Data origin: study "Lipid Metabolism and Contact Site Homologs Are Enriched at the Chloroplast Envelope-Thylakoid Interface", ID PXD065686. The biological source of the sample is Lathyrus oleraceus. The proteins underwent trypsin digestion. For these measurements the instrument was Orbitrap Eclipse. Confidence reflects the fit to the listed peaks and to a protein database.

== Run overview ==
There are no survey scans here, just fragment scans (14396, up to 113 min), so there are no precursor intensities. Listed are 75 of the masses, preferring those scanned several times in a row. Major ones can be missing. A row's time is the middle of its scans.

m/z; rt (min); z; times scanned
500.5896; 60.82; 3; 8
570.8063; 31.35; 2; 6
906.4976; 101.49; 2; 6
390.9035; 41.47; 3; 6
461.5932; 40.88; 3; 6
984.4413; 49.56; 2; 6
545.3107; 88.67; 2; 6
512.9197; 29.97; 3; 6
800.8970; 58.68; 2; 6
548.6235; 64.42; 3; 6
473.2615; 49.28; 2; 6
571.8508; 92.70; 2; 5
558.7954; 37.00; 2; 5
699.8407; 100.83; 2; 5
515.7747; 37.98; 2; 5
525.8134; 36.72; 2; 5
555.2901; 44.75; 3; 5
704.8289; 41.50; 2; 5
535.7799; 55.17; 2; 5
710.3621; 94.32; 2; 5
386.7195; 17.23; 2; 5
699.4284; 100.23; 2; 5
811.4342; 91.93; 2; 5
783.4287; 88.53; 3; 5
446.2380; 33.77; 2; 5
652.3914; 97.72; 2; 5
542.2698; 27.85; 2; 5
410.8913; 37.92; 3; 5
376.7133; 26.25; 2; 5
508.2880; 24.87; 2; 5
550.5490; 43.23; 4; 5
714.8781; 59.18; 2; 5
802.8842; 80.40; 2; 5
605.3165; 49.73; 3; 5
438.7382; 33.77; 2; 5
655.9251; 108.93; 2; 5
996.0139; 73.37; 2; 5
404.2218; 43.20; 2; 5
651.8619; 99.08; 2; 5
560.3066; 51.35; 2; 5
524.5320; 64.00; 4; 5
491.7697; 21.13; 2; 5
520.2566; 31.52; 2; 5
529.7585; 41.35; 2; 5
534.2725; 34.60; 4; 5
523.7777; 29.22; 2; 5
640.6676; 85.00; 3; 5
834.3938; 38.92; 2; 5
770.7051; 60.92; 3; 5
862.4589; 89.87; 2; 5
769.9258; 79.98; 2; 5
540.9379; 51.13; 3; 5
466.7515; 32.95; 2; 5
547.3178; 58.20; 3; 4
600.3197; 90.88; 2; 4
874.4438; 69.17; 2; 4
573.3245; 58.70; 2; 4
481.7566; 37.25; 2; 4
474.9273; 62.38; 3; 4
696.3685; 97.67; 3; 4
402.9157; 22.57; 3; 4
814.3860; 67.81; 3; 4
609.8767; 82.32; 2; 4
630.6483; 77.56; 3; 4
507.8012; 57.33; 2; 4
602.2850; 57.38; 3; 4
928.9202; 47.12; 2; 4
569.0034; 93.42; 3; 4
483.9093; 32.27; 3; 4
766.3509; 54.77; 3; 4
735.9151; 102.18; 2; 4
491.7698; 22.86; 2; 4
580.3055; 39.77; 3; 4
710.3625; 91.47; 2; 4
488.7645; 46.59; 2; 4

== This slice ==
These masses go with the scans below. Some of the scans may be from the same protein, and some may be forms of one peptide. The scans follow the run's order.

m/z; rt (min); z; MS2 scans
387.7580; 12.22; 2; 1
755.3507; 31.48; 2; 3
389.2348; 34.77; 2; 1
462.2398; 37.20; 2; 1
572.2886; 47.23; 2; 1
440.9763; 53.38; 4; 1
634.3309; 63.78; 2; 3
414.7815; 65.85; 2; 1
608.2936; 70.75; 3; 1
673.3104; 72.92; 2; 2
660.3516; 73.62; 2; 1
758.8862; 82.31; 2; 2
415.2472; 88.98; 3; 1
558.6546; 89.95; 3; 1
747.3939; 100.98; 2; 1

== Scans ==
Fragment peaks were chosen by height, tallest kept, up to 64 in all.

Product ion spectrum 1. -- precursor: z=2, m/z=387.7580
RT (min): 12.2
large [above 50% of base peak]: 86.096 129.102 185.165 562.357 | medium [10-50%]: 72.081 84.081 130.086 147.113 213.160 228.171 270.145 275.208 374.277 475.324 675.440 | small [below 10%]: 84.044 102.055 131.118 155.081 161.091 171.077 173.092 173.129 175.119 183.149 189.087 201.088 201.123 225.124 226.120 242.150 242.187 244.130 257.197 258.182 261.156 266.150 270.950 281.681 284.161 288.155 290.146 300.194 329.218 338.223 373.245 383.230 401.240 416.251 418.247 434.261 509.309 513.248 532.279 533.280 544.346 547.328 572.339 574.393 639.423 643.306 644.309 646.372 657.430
Potential peptides:
1) VLSTVKK	0.95
Fragment ions:
| m/z | ion |
|---|---|
| 72.081 | immonium V |
| 84.081 | immonium K-NH3 |
| 86.096 | immonium L/I |
| 129.102 | y1-H2O |
| 130.086 | y1-NH3 |
| 147.113 | y1 |
| 161.091 | int ST-CO |
| 171.077 | int ST-H2O |
| 173.129 | int LS-CO |
| 185.165 | a2 |
| 189.087 | int ST |
| 201.123 | int LS |
| 213.160 | b2 |
| 228.171 | int VK |
| 257.197 | y2-H2O |
| 258.182 | y2-NH3 |
| 270.145 | int STV-H2O |
| 275.208 | y2 |
| 281.681 | y5 2+ |
| 288.155 | int STV |
| 300.194 | b3 |
| 329.218 | y6-H2O 2+ |
| 338.223 | y6 2+ |
| 373.245 | a4 |
| 374.277 | y3 |
| 383.230 | b4-H2O |
| 401.240 | b4 |
| 416.251 | int STVK |
| 475.324 | y4 |
| 544.346 | y5-H2O |
| 562.357 | y5 |
| 657.430 | y6-H2O |
| 675.440 | y6 |

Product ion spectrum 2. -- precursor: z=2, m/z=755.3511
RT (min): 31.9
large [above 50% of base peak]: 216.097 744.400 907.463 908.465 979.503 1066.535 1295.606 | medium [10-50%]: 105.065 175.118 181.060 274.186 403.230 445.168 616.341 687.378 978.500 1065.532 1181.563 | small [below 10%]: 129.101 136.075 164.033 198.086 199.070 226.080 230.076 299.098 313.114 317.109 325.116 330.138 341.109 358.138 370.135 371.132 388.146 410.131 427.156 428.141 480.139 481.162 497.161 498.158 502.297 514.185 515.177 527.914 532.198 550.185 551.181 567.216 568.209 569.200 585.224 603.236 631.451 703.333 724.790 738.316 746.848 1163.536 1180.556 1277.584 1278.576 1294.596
Potential peptides:
1) SQNDSAYGANVEVR	0.99
Fragment ions:
| m/z | ion |
|---|---|
| 136.075 | immonium Y |
| 175.118 | y1 |
| 198.086 | b2-H2O |
| 199.070 | b2-NH3 |
| 216.097 | b2 |
| 230.076 | int ND |
| 274.186 | y2 |
| 299.098 | int NDS-H2O |
| 313.114 | b3-NH3 |
| 317.109 | int NDS |
| 330.138 | b3 |
| 358.138 | int QND |
| 388.146 | int NDSA |
| 403.230 | y3 |
| 427.156 | b4-H2O |
| 428.141 | b4-NH3 |
| 445.168 | b4 |
| 502.297 | y4 |
| 514.185 | b5-H2O |
| 515.177 | b5-NH3 |
| 532.198 | b5 |
| 585.224 | b6-H2O |
| 603.236 | b6 |
| 616.341 | y5 |
| 687.378 | y6 |
| 744.400 | y7 |
| 907.463 | y8 |
| 978.500 | y9 |
| 1065.532 | y10 |
| 1163.536 | y11-NH3 |
| 1180.556 | y11 |
| 1277.584 | y12-NH3 |
| 1294.596 | y12 |

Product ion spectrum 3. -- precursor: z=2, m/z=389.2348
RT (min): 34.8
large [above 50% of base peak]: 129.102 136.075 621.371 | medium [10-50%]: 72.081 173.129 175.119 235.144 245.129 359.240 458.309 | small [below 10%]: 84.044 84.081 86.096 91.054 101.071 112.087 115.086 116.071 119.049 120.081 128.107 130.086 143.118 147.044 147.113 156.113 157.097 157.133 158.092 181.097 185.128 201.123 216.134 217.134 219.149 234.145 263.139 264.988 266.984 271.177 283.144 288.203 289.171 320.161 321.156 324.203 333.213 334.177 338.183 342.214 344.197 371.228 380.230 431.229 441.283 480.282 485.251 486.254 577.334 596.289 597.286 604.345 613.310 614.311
Potential peptides:
1) GVYVAIR	0.99
Fragment ions:
| m/z | ion |
|---|---|
| 72.081 | immonium V |
| 86.096 | immonium L/I |
| 112.087 | immonium R-NH3 |
| 129.102 | a2 |
| 136.075 | immonium Y |
| 157.097 | b2 |
| 157.133 | int AI-CO |
| 158.092 | y1-NH3 |
| 175.119 | y1 |
| 185.128 | int AI |
| 235.144 | int VY-CO |
| 263.139 | int VY |
| 271.177 | y2-NH3 |
| 288.203 | y2 |
| 320.161 | b3 |
| 334.177 | int YVA |
| 342.214 | y3-NH3 |
| 359.240 | y3 |
| 380.230 | precursor-H2O 2+ |
| 441.283 | y4-NH3 |
| 458.309 | y4 |
| 604.345 | y5-NH3 |
| 621.371 | y5 |

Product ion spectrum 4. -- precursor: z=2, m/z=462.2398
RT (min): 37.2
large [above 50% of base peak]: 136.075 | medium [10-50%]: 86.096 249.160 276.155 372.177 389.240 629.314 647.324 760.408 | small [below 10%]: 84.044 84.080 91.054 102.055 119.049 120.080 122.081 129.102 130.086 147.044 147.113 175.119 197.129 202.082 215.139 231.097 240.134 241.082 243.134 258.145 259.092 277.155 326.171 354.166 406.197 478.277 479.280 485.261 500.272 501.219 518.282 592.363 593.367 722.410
Potential peptides:
1) YLEELEK	0.99
Fragment ions:
| m/z | ion |
|---|---|
| 84.044 | immonium E-H2O |
| 84.080 | immonium K-NH3 |
| 86.096 | immonium L/I |
| 102.055 | immonium E |
| 129.102 | y1-H2O |
| 130.086 | y1-NH3 |
| 136.075 | immonium Y |
| 147.113 | y1 |
| 215.139 | int LE-CO |
| 231.097 | int EE-CO |
| 241.082 | int EE-H2O |
| 243.134 | int LE |
| 249.160 | a2 |
| 258.145 | y2-H2O |
| 259.092 | int EE |
| 276.155 | y2 |
| 277.155 | b2 |
| 354.166 | int LEE-H2O |
| 372.177 | int LEE |
| 389.240 | y3 |
| 406.197 | b3 |
| 485.261 | int LEEL |
| 500.272 | y4-H2O |
| 501.219 | int EELE |
| 518.282 | y4 |
| 629.314 | y5-H2O |
| 647.324 | y5 |
| 760.408 | y6 |

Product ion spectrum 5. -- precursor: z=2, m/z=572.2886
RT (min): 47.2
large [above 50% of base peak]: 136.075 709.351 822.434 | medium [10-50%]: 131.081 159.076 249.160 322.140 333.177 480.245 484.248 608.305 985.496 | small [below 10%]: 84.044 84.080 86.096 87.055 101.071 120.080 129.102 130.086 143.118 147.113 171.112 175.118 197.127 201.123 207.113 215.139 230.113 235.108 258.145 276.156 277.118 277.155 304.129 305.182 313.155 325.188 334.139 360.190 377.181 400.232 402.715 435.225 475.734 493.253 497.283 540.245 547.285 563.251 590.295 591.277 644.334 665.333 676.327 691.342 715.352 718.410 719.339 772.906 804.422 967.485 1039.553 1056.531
Potential peptides:
1) SAYLTQFGEK	0.99
Fragment ions:
| m/z | ion |
|---|---|
| 84.044 | immonium E-H2O |
| 84.080 | immonium K-NH3 |
| 86.096 | immonium L/I |
| 101.071 | immonium Q |
| 120.080 | immonium F |
| 129.102 | y1-H2O |
| 130.086 | y1-NH3 |
| 131.081 | a2 |
| 136.075 | immonium Y |
| 147.113 | y1 |
| 159.076 | b2 |
| 197.127 | int LT-H2O |
| 207.113 | int AY-CO |
| 215.139 | int LT |
| 230.113 | int TQ |
| 235.108 | int AY |
| 249.160 | int YL-CO |
| 258.145 | y2-H2O |
| 276.156 | y2 |
| 277.155 | int YL |
| 304.129 | b3-H2O |
| 322.140 | b3 |
| 333.177 | y3 |
| 334.139 | int FGE |
| 377.181 | int TQF |
| 402.715 | y7-H2O 2+ |
| 435.225 | b4 |
| 480.245 | y4 |
| 484.248 | y8-H2O 2+ |
| 493.253 | y8 2+ |
| 590.295 | y5-H2O |
| 591.277 | y5-NH3 |
| 608.305 | y5 |
| 691.342 | y6-H2O |
| 709.351 | y6 |
| 804.422 | y7-H2O |
| 822.434 | y7 |
| 967.485 | y8-H2O |
| 985.496 | y8 |
| 1056.531 | y9 |

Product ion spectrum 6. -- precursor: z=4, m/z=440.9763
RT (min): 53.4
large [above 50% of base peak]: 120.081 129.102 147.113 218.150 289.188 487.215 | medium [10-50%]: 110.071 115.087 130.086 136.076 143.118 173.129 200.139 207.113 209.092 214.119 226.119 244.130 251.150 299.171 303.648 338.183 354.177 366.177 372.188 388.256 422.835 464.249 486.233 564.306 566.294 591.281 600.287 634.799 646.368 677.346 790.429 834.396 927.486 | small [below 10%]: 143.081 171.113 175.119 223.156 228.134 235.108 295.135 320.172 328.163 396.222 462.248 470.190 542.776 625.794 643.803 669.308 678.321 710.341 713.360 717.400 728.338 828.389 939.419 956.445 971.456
Potential peptides:
1) DKQDFSIHLDSSVAAK	0.99
Fragment ions:
| m/z | ion |
|---|---|
| 110.071 | immonium H |
| 115.087 | int AA-CO |
| 120.081 | immonium F |
| 129.102 | y1-H2O |
| 130.086 | y1-NH3 |
| 143.081 | int AA |
| 143.118 | int VA-CO |
| 147.113 | y1 |
| 171.113 | int VA |
| 200.139 | y2-H2O |
| 218.150 | y2 |
| 223.156 | int IH-CO |
| 226.119 | b2-H2O |
| 235.108 | b4-H2O 2+ |
| 244.130 | b2 |
| 251.150 | int IH |
| 289.188 | y3 |
| 320.172 | int SIH-H2O |
| 338.183 | int SIH |
| 354.177 | b3-H2O |
| 366.177 | int HLD |
| 372.188 | b3 |
| 388.256 | y4 |
| 464.249 | y9 2+ |
| 470.190 | b4-NH3 |
| 486.233 | b8 2+ |
| 487.215 | b4 |
| 542.776 | b9 2+ |
| 564.306 | y11 2+ |
| 591.281 | b10-H2O 2+ |
| 600.287 | b10 2+ |
| 634.799 | b11-H2O 2+ |
| 643.803 | b11 2+ |
| 677.346 | y7 |
| 678.321 | b12-H2O 2+ |
| 728.338 | b13-NH3 2+ |
| 790.429 | y8 |
| 834.396 | b7 |
| 927.486 | y9 |
| 971.456 | b8 |

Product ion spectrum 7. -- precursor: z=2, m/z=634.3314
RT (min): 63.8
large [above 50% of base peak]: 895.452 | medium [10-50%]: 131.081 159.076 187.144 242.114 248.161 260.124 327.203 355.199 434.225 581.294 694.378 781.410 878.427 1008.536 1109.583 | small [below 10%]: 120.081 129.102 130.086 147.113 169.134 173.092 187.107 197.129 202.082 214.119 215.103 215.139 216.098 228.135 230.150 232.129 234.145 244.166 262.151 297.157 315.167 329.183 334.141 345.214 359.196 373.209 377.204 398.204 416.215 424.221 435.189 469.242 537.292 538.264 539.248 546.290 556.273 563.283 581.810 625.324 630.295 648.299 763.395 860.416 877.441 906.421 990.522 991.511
Potential peptides:
1) SATINSIFGETK	0.99
Fragment ions:
| m/z | ion |
|---|---|
| 120.081 | immonium F |
| 129.102 | y1-H2O |
| 130.086 | y1-NH3 |
| 131.081 | a2 |
| 147.113 | y1 |
| 159.076 | b2 |
| 173.092 | int AT |
| 187.144 | int TI-CO |
| 197.129 | int TI-H2O |
| 202.082 | int NS |
| 215.139 | int TI |
| 228.135 | int IN |
| 230.150 | y2-H2O |
| 232.129 | a3 |
| 242.114 | b3-H2O |
| 248.161 | y2 |
| 260.124 | b3 |
| 297.157 | int INS-H2O |
| 315.167 | int INS |
| 329.183 | int TIN |
| 334.141 | int FGE |
| 345.214 | a4 |
| 355.199 | b4-H2O |
| 359.196 | y3-H2O |
| 373.209 | b4 |
| 377.204 | y3 |
| 416.215 | y4-H2O |
| 434.225 | y4 |
| 435.189 | int FGET |
| 469.242 | b5-H2O |
| 546.290 | y10-H2O 2+ |
| 556.273 | b6-H2O |
| 563.283 | y5-H2O |
| 581.294 | y5 |
| 581.810 | y11-H2O 2+ |
| 625.324 | precursor-H2O 2+ |
| 694.378 | y6 |
| 763.395 | y7-H2O |
| 781.410 | y7 |
| 877.441 | y8-H2O |
| 878.427 | y8-NH3 |
| 895.452 | y8 |
| 990.522 | y9-H2O |
| 991.511 | y9-NH3 |
| 1008.536 | y9 |
| 1109.583 | y10 |

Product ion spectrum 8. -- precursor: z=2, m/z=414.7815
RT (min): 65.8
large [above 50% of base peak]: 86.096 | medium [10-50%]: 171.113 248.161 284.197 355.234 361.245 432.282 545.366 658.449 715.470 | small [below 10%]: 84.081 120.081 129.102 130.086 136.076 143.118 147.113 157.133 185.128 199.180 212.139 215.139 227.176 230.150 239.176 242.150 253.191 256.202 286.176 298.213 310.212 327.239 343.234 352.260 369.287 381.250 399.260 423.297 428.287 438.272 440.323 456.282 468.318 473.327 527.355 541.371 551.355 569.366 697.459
Potential peptides:
1) LGLIALTK	0.99
Fragment ions:
| m/z | ion |
|---|---|
| 84.081 | immonium K-NH3 |
| 86.096 | immonium L/I |
| 129.102 | y1-H2O |
| 130.086 | y1-NH3 |
| 143.118 | a2 |
| 147.113 | y1 |
| 157.133 | int IA-CO |
| 171.113 | b2 |
| 185.128 | int IA |
| 199.180 | int LI-CO |
| 215.139 | int LT |
| 227.176 | int LI |
| 230.150 | y2-H2O |
| 248.161 | y2 |
| 256.202 | a3 |
| 284.197 | b3 |
| 286.176 | int ALT |
| 298.213 | int LIA |
| 343.234 | y3-H2O |
| 355.234 | int GLIA |
| 361.245 | y3 |
| 399.260 | int IALT |
| 432.282 | y4 |
| 440.323 | a5 |
| 468.318 | b5 |
| 527.355 | y5-H2O |
| 545.366 | y5 |
| 658.449 | y6 |
| 697.459 | y7-H2O |
| 715.470 | y7 |

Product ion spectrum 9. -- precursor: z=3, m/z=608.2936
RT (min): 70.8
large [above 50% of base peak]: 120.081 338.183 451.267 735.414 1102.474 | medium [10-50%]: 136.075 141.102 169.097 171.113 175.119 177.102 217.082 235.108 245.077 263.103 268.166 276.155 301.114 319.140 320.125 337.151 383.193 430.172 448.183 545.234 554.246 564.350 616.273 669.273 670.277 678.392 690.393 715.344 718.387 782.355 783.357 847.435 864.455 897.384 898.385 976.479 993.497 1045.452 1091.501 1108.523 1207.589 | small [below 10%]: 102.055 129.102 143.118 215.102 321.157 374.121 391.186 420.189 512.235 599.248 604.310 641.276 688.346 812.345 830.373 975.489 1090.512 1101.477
Potential peptides:
1) FDGQPAVDEEGNILYR	0.99
Fragment ions:
| m/z | ion |
|---|---|
| 102.055 | immonium E |
| 120.081 | immonium F |
| 136.075 | immonium Y |
| 141.102 | int PA-CO |
| 169.097 | int PA |
| 175.119 | y1 |
| 215.102 | int VD |
| 217.082 | int DE-CO |
| 235.108 | a2 |
| 245.077 | int DE |
| 263.103 | b2 |
| 268.166 | int PAV |
| 301.114 | int DGQ |
| 320.125 | b3 |
| 321.157 | y2-NH3 |
| 338.183 | y2 |
| 374.121 | int DEE |
| 383.193 | int PAVD |
| 420.189 | a4 |
| 430.172 | b4-H2O |
| 448.183 | b4 |
| 451.267 | y3 |
| 512.235 | int PAVDE |
| 545.234 | b5 |
| 564.350 | y4 |
| 599.248 | b6-NH3 |
| 616.273 | b6 |
| 641.276 | int PAVDEE |
| 678.392 | y5 |
| 688.346 | y12 2+ |
| 715.344 | b7 |
| 718.387 | y6-NH3 |
| 735.414 | y6 |
| 830.373 | b8 |
| 847.435 | y7-NH3 |
| 864.455 | y7 |
| 975.489 | y8-H2O |
| 976.479 | y8-NH3 |
| 993.497 | y8 |
| 1090.512 | y9-H2O |
| 1091.501 | y9-NH3 |
| 1108.523 | y9 |
| 1207.589 | y10 |
Looks chimeric with: IGFDLDYDEK (2+, m/z 607.78): b2 171.113, y2 276.155, y4 554.246, y5 669.273, y6 782.355, y7 897.384, y9 1101.477

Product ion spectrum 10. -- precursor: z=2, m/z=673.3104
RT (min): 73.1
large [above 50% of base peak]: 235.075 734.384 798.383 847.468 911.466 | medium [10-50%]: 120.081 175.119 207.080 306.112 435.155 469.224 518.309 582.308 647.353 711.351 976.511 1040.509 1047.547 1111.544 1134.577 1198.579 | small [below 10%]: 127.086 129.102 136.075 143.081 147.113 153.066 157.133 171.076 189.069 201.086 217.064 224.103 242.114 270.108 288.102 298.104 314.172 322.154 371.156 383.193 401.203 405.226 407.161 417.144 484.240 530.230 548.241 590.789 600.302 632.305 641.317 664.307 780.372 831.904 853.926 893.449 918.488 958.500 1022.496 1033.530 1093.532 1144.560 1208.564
Potential peptides:
1) M(+15.99)SAELSELFM(+15.99)R	0.99
Fragment ions:
| m/z | ion |
|---|---|
| 120.081 | immonium F |
| 171.076 | b2-CH4SO |
| 175.119 | y1 |
| 201.086 | int AE |
| 207.080 | a2 |
| 217.064 | b2-H2O |
| 235.075 | b2 |
| 242.114 | b3-CH4SO |
| 288.102 | b3-H2O |
| 306.112 | b3 |
| 314.172 | int AEL |
| 322.154 | y2 |
| 371.156 | b4-CH4SO |
| 401.203 | int SAEL |
| 405.226 | y3-CH4SO |
| 407.161 | a4 |
| 417.144 | b4-H2O |
| 435.155 | b4 |
| 469.224 | y3 |
| 484.240 | b5-CH4SO |
| 518.309 | y4-CH4SO |
| 530.230 | b5-H2O |
| 548.241 | b5 |
| 582.308 | y4 |
| 590.789 | y10-H2O 2+ |
| 647.353 | y5-CH4SO |
| 664.307 | precursor-H2O 2+ |
| 711.351 | y5 |
| 734.384 | y6-CH4SO |
| 780.372 | y6-H2O |
| 798.383 | y6 |
| 847.468 | y7-CH4SO |
| 893.449 | y7-H2O |
| 911.466 | y7 |
| 976.511 | y8-CH4SO |
| 1022.496 | y8-H2O |
| 1040.509 | y8 |
| 1047.547 | y9-CH4SO |
| 1093.532 | y9-H2O |
| 1111.544 | y9 |
| 1134.577 | y10-CH4SO |
| 1198.579 | y10 |

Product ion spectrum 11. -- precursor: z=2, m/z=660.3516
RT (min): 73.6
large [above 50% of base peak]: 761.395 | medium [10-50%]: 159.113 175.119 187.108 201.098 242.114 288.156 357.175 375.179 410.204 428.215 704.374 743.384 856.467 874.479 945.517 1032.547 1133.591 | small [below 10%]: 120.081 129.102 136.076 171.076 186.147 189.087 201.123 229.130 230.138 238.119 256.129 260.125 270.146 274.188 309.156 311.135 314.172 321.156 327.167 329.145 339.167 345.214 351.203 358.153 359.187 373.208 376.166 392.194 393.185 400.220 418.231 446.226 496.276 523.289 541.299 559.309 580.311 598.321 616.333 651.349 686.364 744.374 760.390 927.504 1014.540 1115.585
Potential peptides:
1) SVTSALGPTIW(+31.99)R	0.90
Fragment ions:
| m/z | ion |
|---|---|
| 159.113 | a2 |
| 171.076 | int TS-H2O |
| 175.119 | y1 |
| 187.108 | b2 |
| 189.087 | int TS |
| 201.123 | int VT |
| 238.119 | int GPT-H2O |
| 242.114 | int TSA-H2O |
| 256.129 | int GPT |
| 260.125 | int TSA |
| 270.146 | b3-H2O |
| 288.156 | b3 |
| 357.175 | b4-H2O |
| 373.208 | int TSAL |
| 375.179 | y2-H2O |
| 376.166 | y2-NH3 |
| 393.185 | y2 |
| 418.231 | a5 |
| 428.215 | b5-H2O |
| 446.226 | b5 |
| 541.299 | b6-H2O |
| 559.309 | b6 |
| 598.321 | b7-H2O |
| 616.333 | b7 |
| 651.349 | precursor-H2O 2+ |
| 686.364 | y5-H2O |
| 704.374 | y5 |
| 743.384 | y6-H2O |
| 744.374 | y6-NH3 |
| 761.395 | y6 |
| 856.467 | y7-H2O |
| 874.479 | y7 |
| 945.517 | y8 |
| 1014.540 | y9-H2O |
| 1032.547 | y9 |
| 1115.585 | y10-H2O |
| 1133.591 | y10 |

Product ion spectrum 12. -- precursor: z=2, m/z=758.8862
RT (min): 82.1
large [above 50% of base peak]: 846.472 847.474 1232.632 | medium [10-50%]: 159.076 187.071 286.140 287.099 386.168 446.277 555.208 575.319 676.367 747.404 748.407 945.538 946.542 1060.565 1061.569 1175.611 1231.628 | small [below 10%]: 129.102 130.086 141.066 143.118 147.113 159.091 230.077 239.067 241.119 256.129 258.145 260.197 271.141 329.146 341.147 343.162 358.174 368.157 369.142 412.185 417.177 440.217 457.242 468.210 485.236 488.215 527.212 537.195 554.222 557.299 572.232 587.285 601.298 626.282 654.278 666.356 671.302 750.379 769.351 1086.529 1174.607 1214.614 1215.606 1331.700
Potential peptides:
1) DAVGNDVVATEWLK	0.99
Fragment ions:
| m/z | ion |
|---|---|
| 129.102 | y1-H2O |
| 130.086 | y1-NH3 |
| 147.113 | y1 |
| 159.076 | a2 |
| 159.091 | immonium W |
| 187.071 | b2 |
| 230.077 | int ND |
| 258.145 | a3 |
| 260.197 | y2 |
| 271.141 | int VGN |
| 286.140 | b3 |
| 287.099 | int GND |
| 329.146 | int NDV |
| 343.162 | b4 |
| 386.168 | int VGND |
| 417.177 | int TEW |
| 446.277 | y3 |
| 488.215 | int ATEW |
| 554.222 | b6-H2O |
| 555.208 | b6-NH3 |
| 572.232 | b6 |
| 575.319 | y4 |
| 654.278 | b7-NH3 |
| 671.302 | b7 |
| 676.367 | y5 |
| 747.404 | y6 |
| 750.379 | precursor-NH3 2+ |
| 846.472 | y7 |
| 945.538 | y8 |
| 1060.565 | y9 |
| 1174.607 | y10 |
| 1214.614 | y11-NH3 |
| 1231.628 | y11 |

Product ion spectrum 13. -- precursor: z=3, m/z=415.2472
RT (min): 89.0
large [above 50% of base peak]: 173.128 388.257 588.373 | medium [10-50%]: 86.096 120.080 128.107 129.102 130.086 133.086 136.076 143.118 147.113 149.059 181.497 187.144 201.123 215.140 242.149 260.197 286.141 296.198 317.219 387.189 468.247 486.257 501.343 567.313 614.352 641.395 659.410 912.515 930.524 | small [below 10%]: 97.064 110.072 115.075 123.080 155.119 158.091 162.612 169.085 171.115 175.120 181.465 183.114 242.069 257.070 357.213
Potential peptides:
1) VTIGDVASLAGLK	0.99
Fragment ions:
| m/z | ion |
|---|---|
| 86.096 | immonium L/I |
| 129.102 | y1-H2O |
| 130.086 | y1-NH3 |
| 143.118 | int IG-CO |
| 147.113 | y1 |
| 171.115 | int IG |
| 173.128 | a2 |
| 183.114 | b2-H2O |
| 187.144 | int TI-CO |
| 201.123 | b2 |
| 215.140 | int TI |
| 242.149 | int LAG |
| 260.197 | y2 |
| 286.141 | int IGD |
| 296.198 | b3-H2O |
| 317.219 | y3 |
| 387.189 | int TIGD |
| 388.257 | y4 |
| 468.247 | b5-H2O |
| 486.257 | b5 |
| 501.343 | y5 |
| 567.313 | b6-H2O |
| 588.373 | y6 |
| 641.395 | y7-H2O |
| 659.410 | y7 |
| 912.515 | y10-H2O |
| 930.524 | y10 |

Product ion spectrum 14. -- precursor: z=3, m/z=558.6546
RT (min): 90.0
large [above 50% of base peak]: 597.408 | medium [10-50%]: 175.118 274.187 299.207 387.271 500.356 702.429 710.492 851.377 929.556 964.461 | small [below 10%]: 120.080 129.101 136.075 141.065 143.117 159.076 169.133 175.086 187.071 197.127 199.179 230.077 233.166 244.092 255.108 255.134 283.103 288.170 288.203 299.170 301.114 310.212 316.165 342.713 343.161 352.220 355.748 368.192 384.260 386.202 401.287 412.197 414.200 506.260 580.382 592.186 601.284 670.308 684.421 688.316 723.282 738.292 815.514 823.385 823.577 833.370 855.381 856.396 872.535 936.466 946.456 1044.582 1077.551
Potential peptides:
1) IKDDESYILPVLLR	0.99
Fragment ions:
| m/z | ion |
|---|---|
| 136.075 | immonium Y |
| 169.133 | int PV-CO |
| 175.118 | y1 |
| 197.127 | int PV |
| 288.203 | y2 |
| 299.207 | y5 2+ |
| 310.212 | int LPV |
| 355.748 | y6 2+ |
| 384.260 | y3-NH3 |
| 401.287 | y3 |
| 500.356 | y4 |
| 580.382 | y5-NH3 |
| 597.408 | y5 |
| 601.284 | b5 |
| 670.308 | b6-H2O |
| 688.316 | b6 |
| 710.492 | y6 |
| 823.385 | a7 |
| 823.577 | y7 |
| 833.370 | b7-H2O |
| 851.377 | b7 |
| 936.466 | a8 |
| 946.456 | b8-H2O |
| 964.461 | b8 |
| 1077.551 | b9 |

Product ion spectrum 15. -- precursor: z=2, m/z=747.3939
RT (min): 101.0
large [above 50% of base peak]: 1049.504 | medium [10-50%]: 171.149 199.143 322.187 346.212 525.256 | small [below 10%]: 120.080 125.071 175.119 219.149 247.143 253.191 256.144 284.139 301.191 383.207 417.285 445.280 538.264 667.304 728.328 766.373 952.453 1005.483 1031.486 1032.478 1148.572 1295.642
Potential peptides:
1) VVFVPWVETDFR	0.99
Fragment ions:
| m/z | ion |
|---|---|
| 120.080 | immonium F |
| 171.149 | a2 |
| 175.119 | y1 |
| 199.143 | b2 |
| 219.149 | int VF-CO |
| 247.143 | int VF |
| 256.144 | int PW-CO |
| 284.139 | int PW |
| 322.187 | y2 |
| 346.212 | b3 |
| 383.207 | int VPW |
| 417.285 | a4 |
| 445.280 | b4 |
| 525.256 | y8 2+ |
| 538.264 | y4 |
| 667.304 | y5 |
| 728.328 | int PWVETD |
| 766.373 | y6 |
| 952.453 | y7 |
| 1031.486 | y8-H2O |
| 1032.478 | y8-NH3 |
| 1049.504 | y8 |
| 1148.572 | y9 |
| 1295.642 | y10 |

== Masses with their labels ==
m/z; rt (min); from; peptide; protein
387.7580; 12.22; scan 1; VLSTVKK; AIG1-type G domain-containing protein (A0A9D4VKW4)
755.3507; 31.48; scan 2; SQNDSAYGANVEVR; AIG1-type G domain-containing protein (A0A9D4VKW4)
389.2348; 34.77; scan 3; GVYVAIR; ATP-dependent zinc metalloprotease FTSH 12 (A0A9D4XHG0)
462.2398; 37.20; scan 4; YLEELEK; AIG1-type G domain-containing protein (A0A9D4VKW4)
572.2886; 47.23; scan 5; SAYLTQFGEK; Uncharacterized protein (A0A9D5AZ53)
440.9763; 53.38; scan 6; DKQDFSIHLDSSVAAK; AIG1-type G domain-containing protein (A0A9D4VKW4)
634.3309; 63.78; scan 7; SATINSIFGETK; AIG1-type G domain-containing protein (A0A9D4VKW4)
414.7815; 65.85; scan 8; LGLIALTK; ATP-dependent zinc metalloprotease FTSH 12 (A0A9D4XHG0)
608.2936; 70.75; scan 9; FDGQPAVDEEGNILYR; Iron-sulfur cluster biosynthesis family protein (A0A9D4Y1R8)
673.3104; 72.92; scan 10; M(+15.99)SAELSELFM(+15.99)R; ATP-dependent zinc metalloprotease FTSH 12 (A0A9D4XHG0)
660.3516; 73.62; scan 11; SVTSALGPTIW(+31.99)R; AIG1-type G domain-containing protein (A0A9D4VKW4)
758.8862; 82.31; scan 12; DAVGNDVVATEWLK; petC
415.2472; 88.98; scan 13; VTIGDVASLAGLK; Iron-sulfur cluster biosynthesis family protein (A0A9D4Y1R8)
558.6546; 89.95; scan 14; IKDDESYILPVLLR; Iron-sulfur cluster biosynthesis family protein (A0A9D4Y1R8)
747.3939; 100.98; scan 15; VVFVPWVETDFR; petC

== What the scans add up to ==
- Scans 1, 2, 4, 6, 7 and 11: 6 peptides of AIG1-type G domain-containing protein (KIW84_071688, A0A9D4VKW4). These scans cover residues 630-636, 840-851, 897-903, 934-945, 1264-1279 and 1357-1370 of its 1467 residues.
- Scans 3, 8 and 10: 3 peptides of ATP-dependent zinc metalloprotease FTSH 12 (KIW84_044279, A0A9D4XHG0). These scans cover residues 151-157, 851-858 and 888-898 of its 990 residues.
- Scans 9, 13 and 14: 3 peptides of Iron-sulfur cluster biosynthesis family protein (KIW84_035019, A0A9D4Y1R8). These scans cover residues 89-101 and 297-326 of its 512 residues.
- Scans 12 and 15: 2 peptides of Cytochrome b6-f complex iron-sulfur subunit, chloroplastic (petC, P26291). These scans cover residues 107-120 and 211-222 of its 230 residues.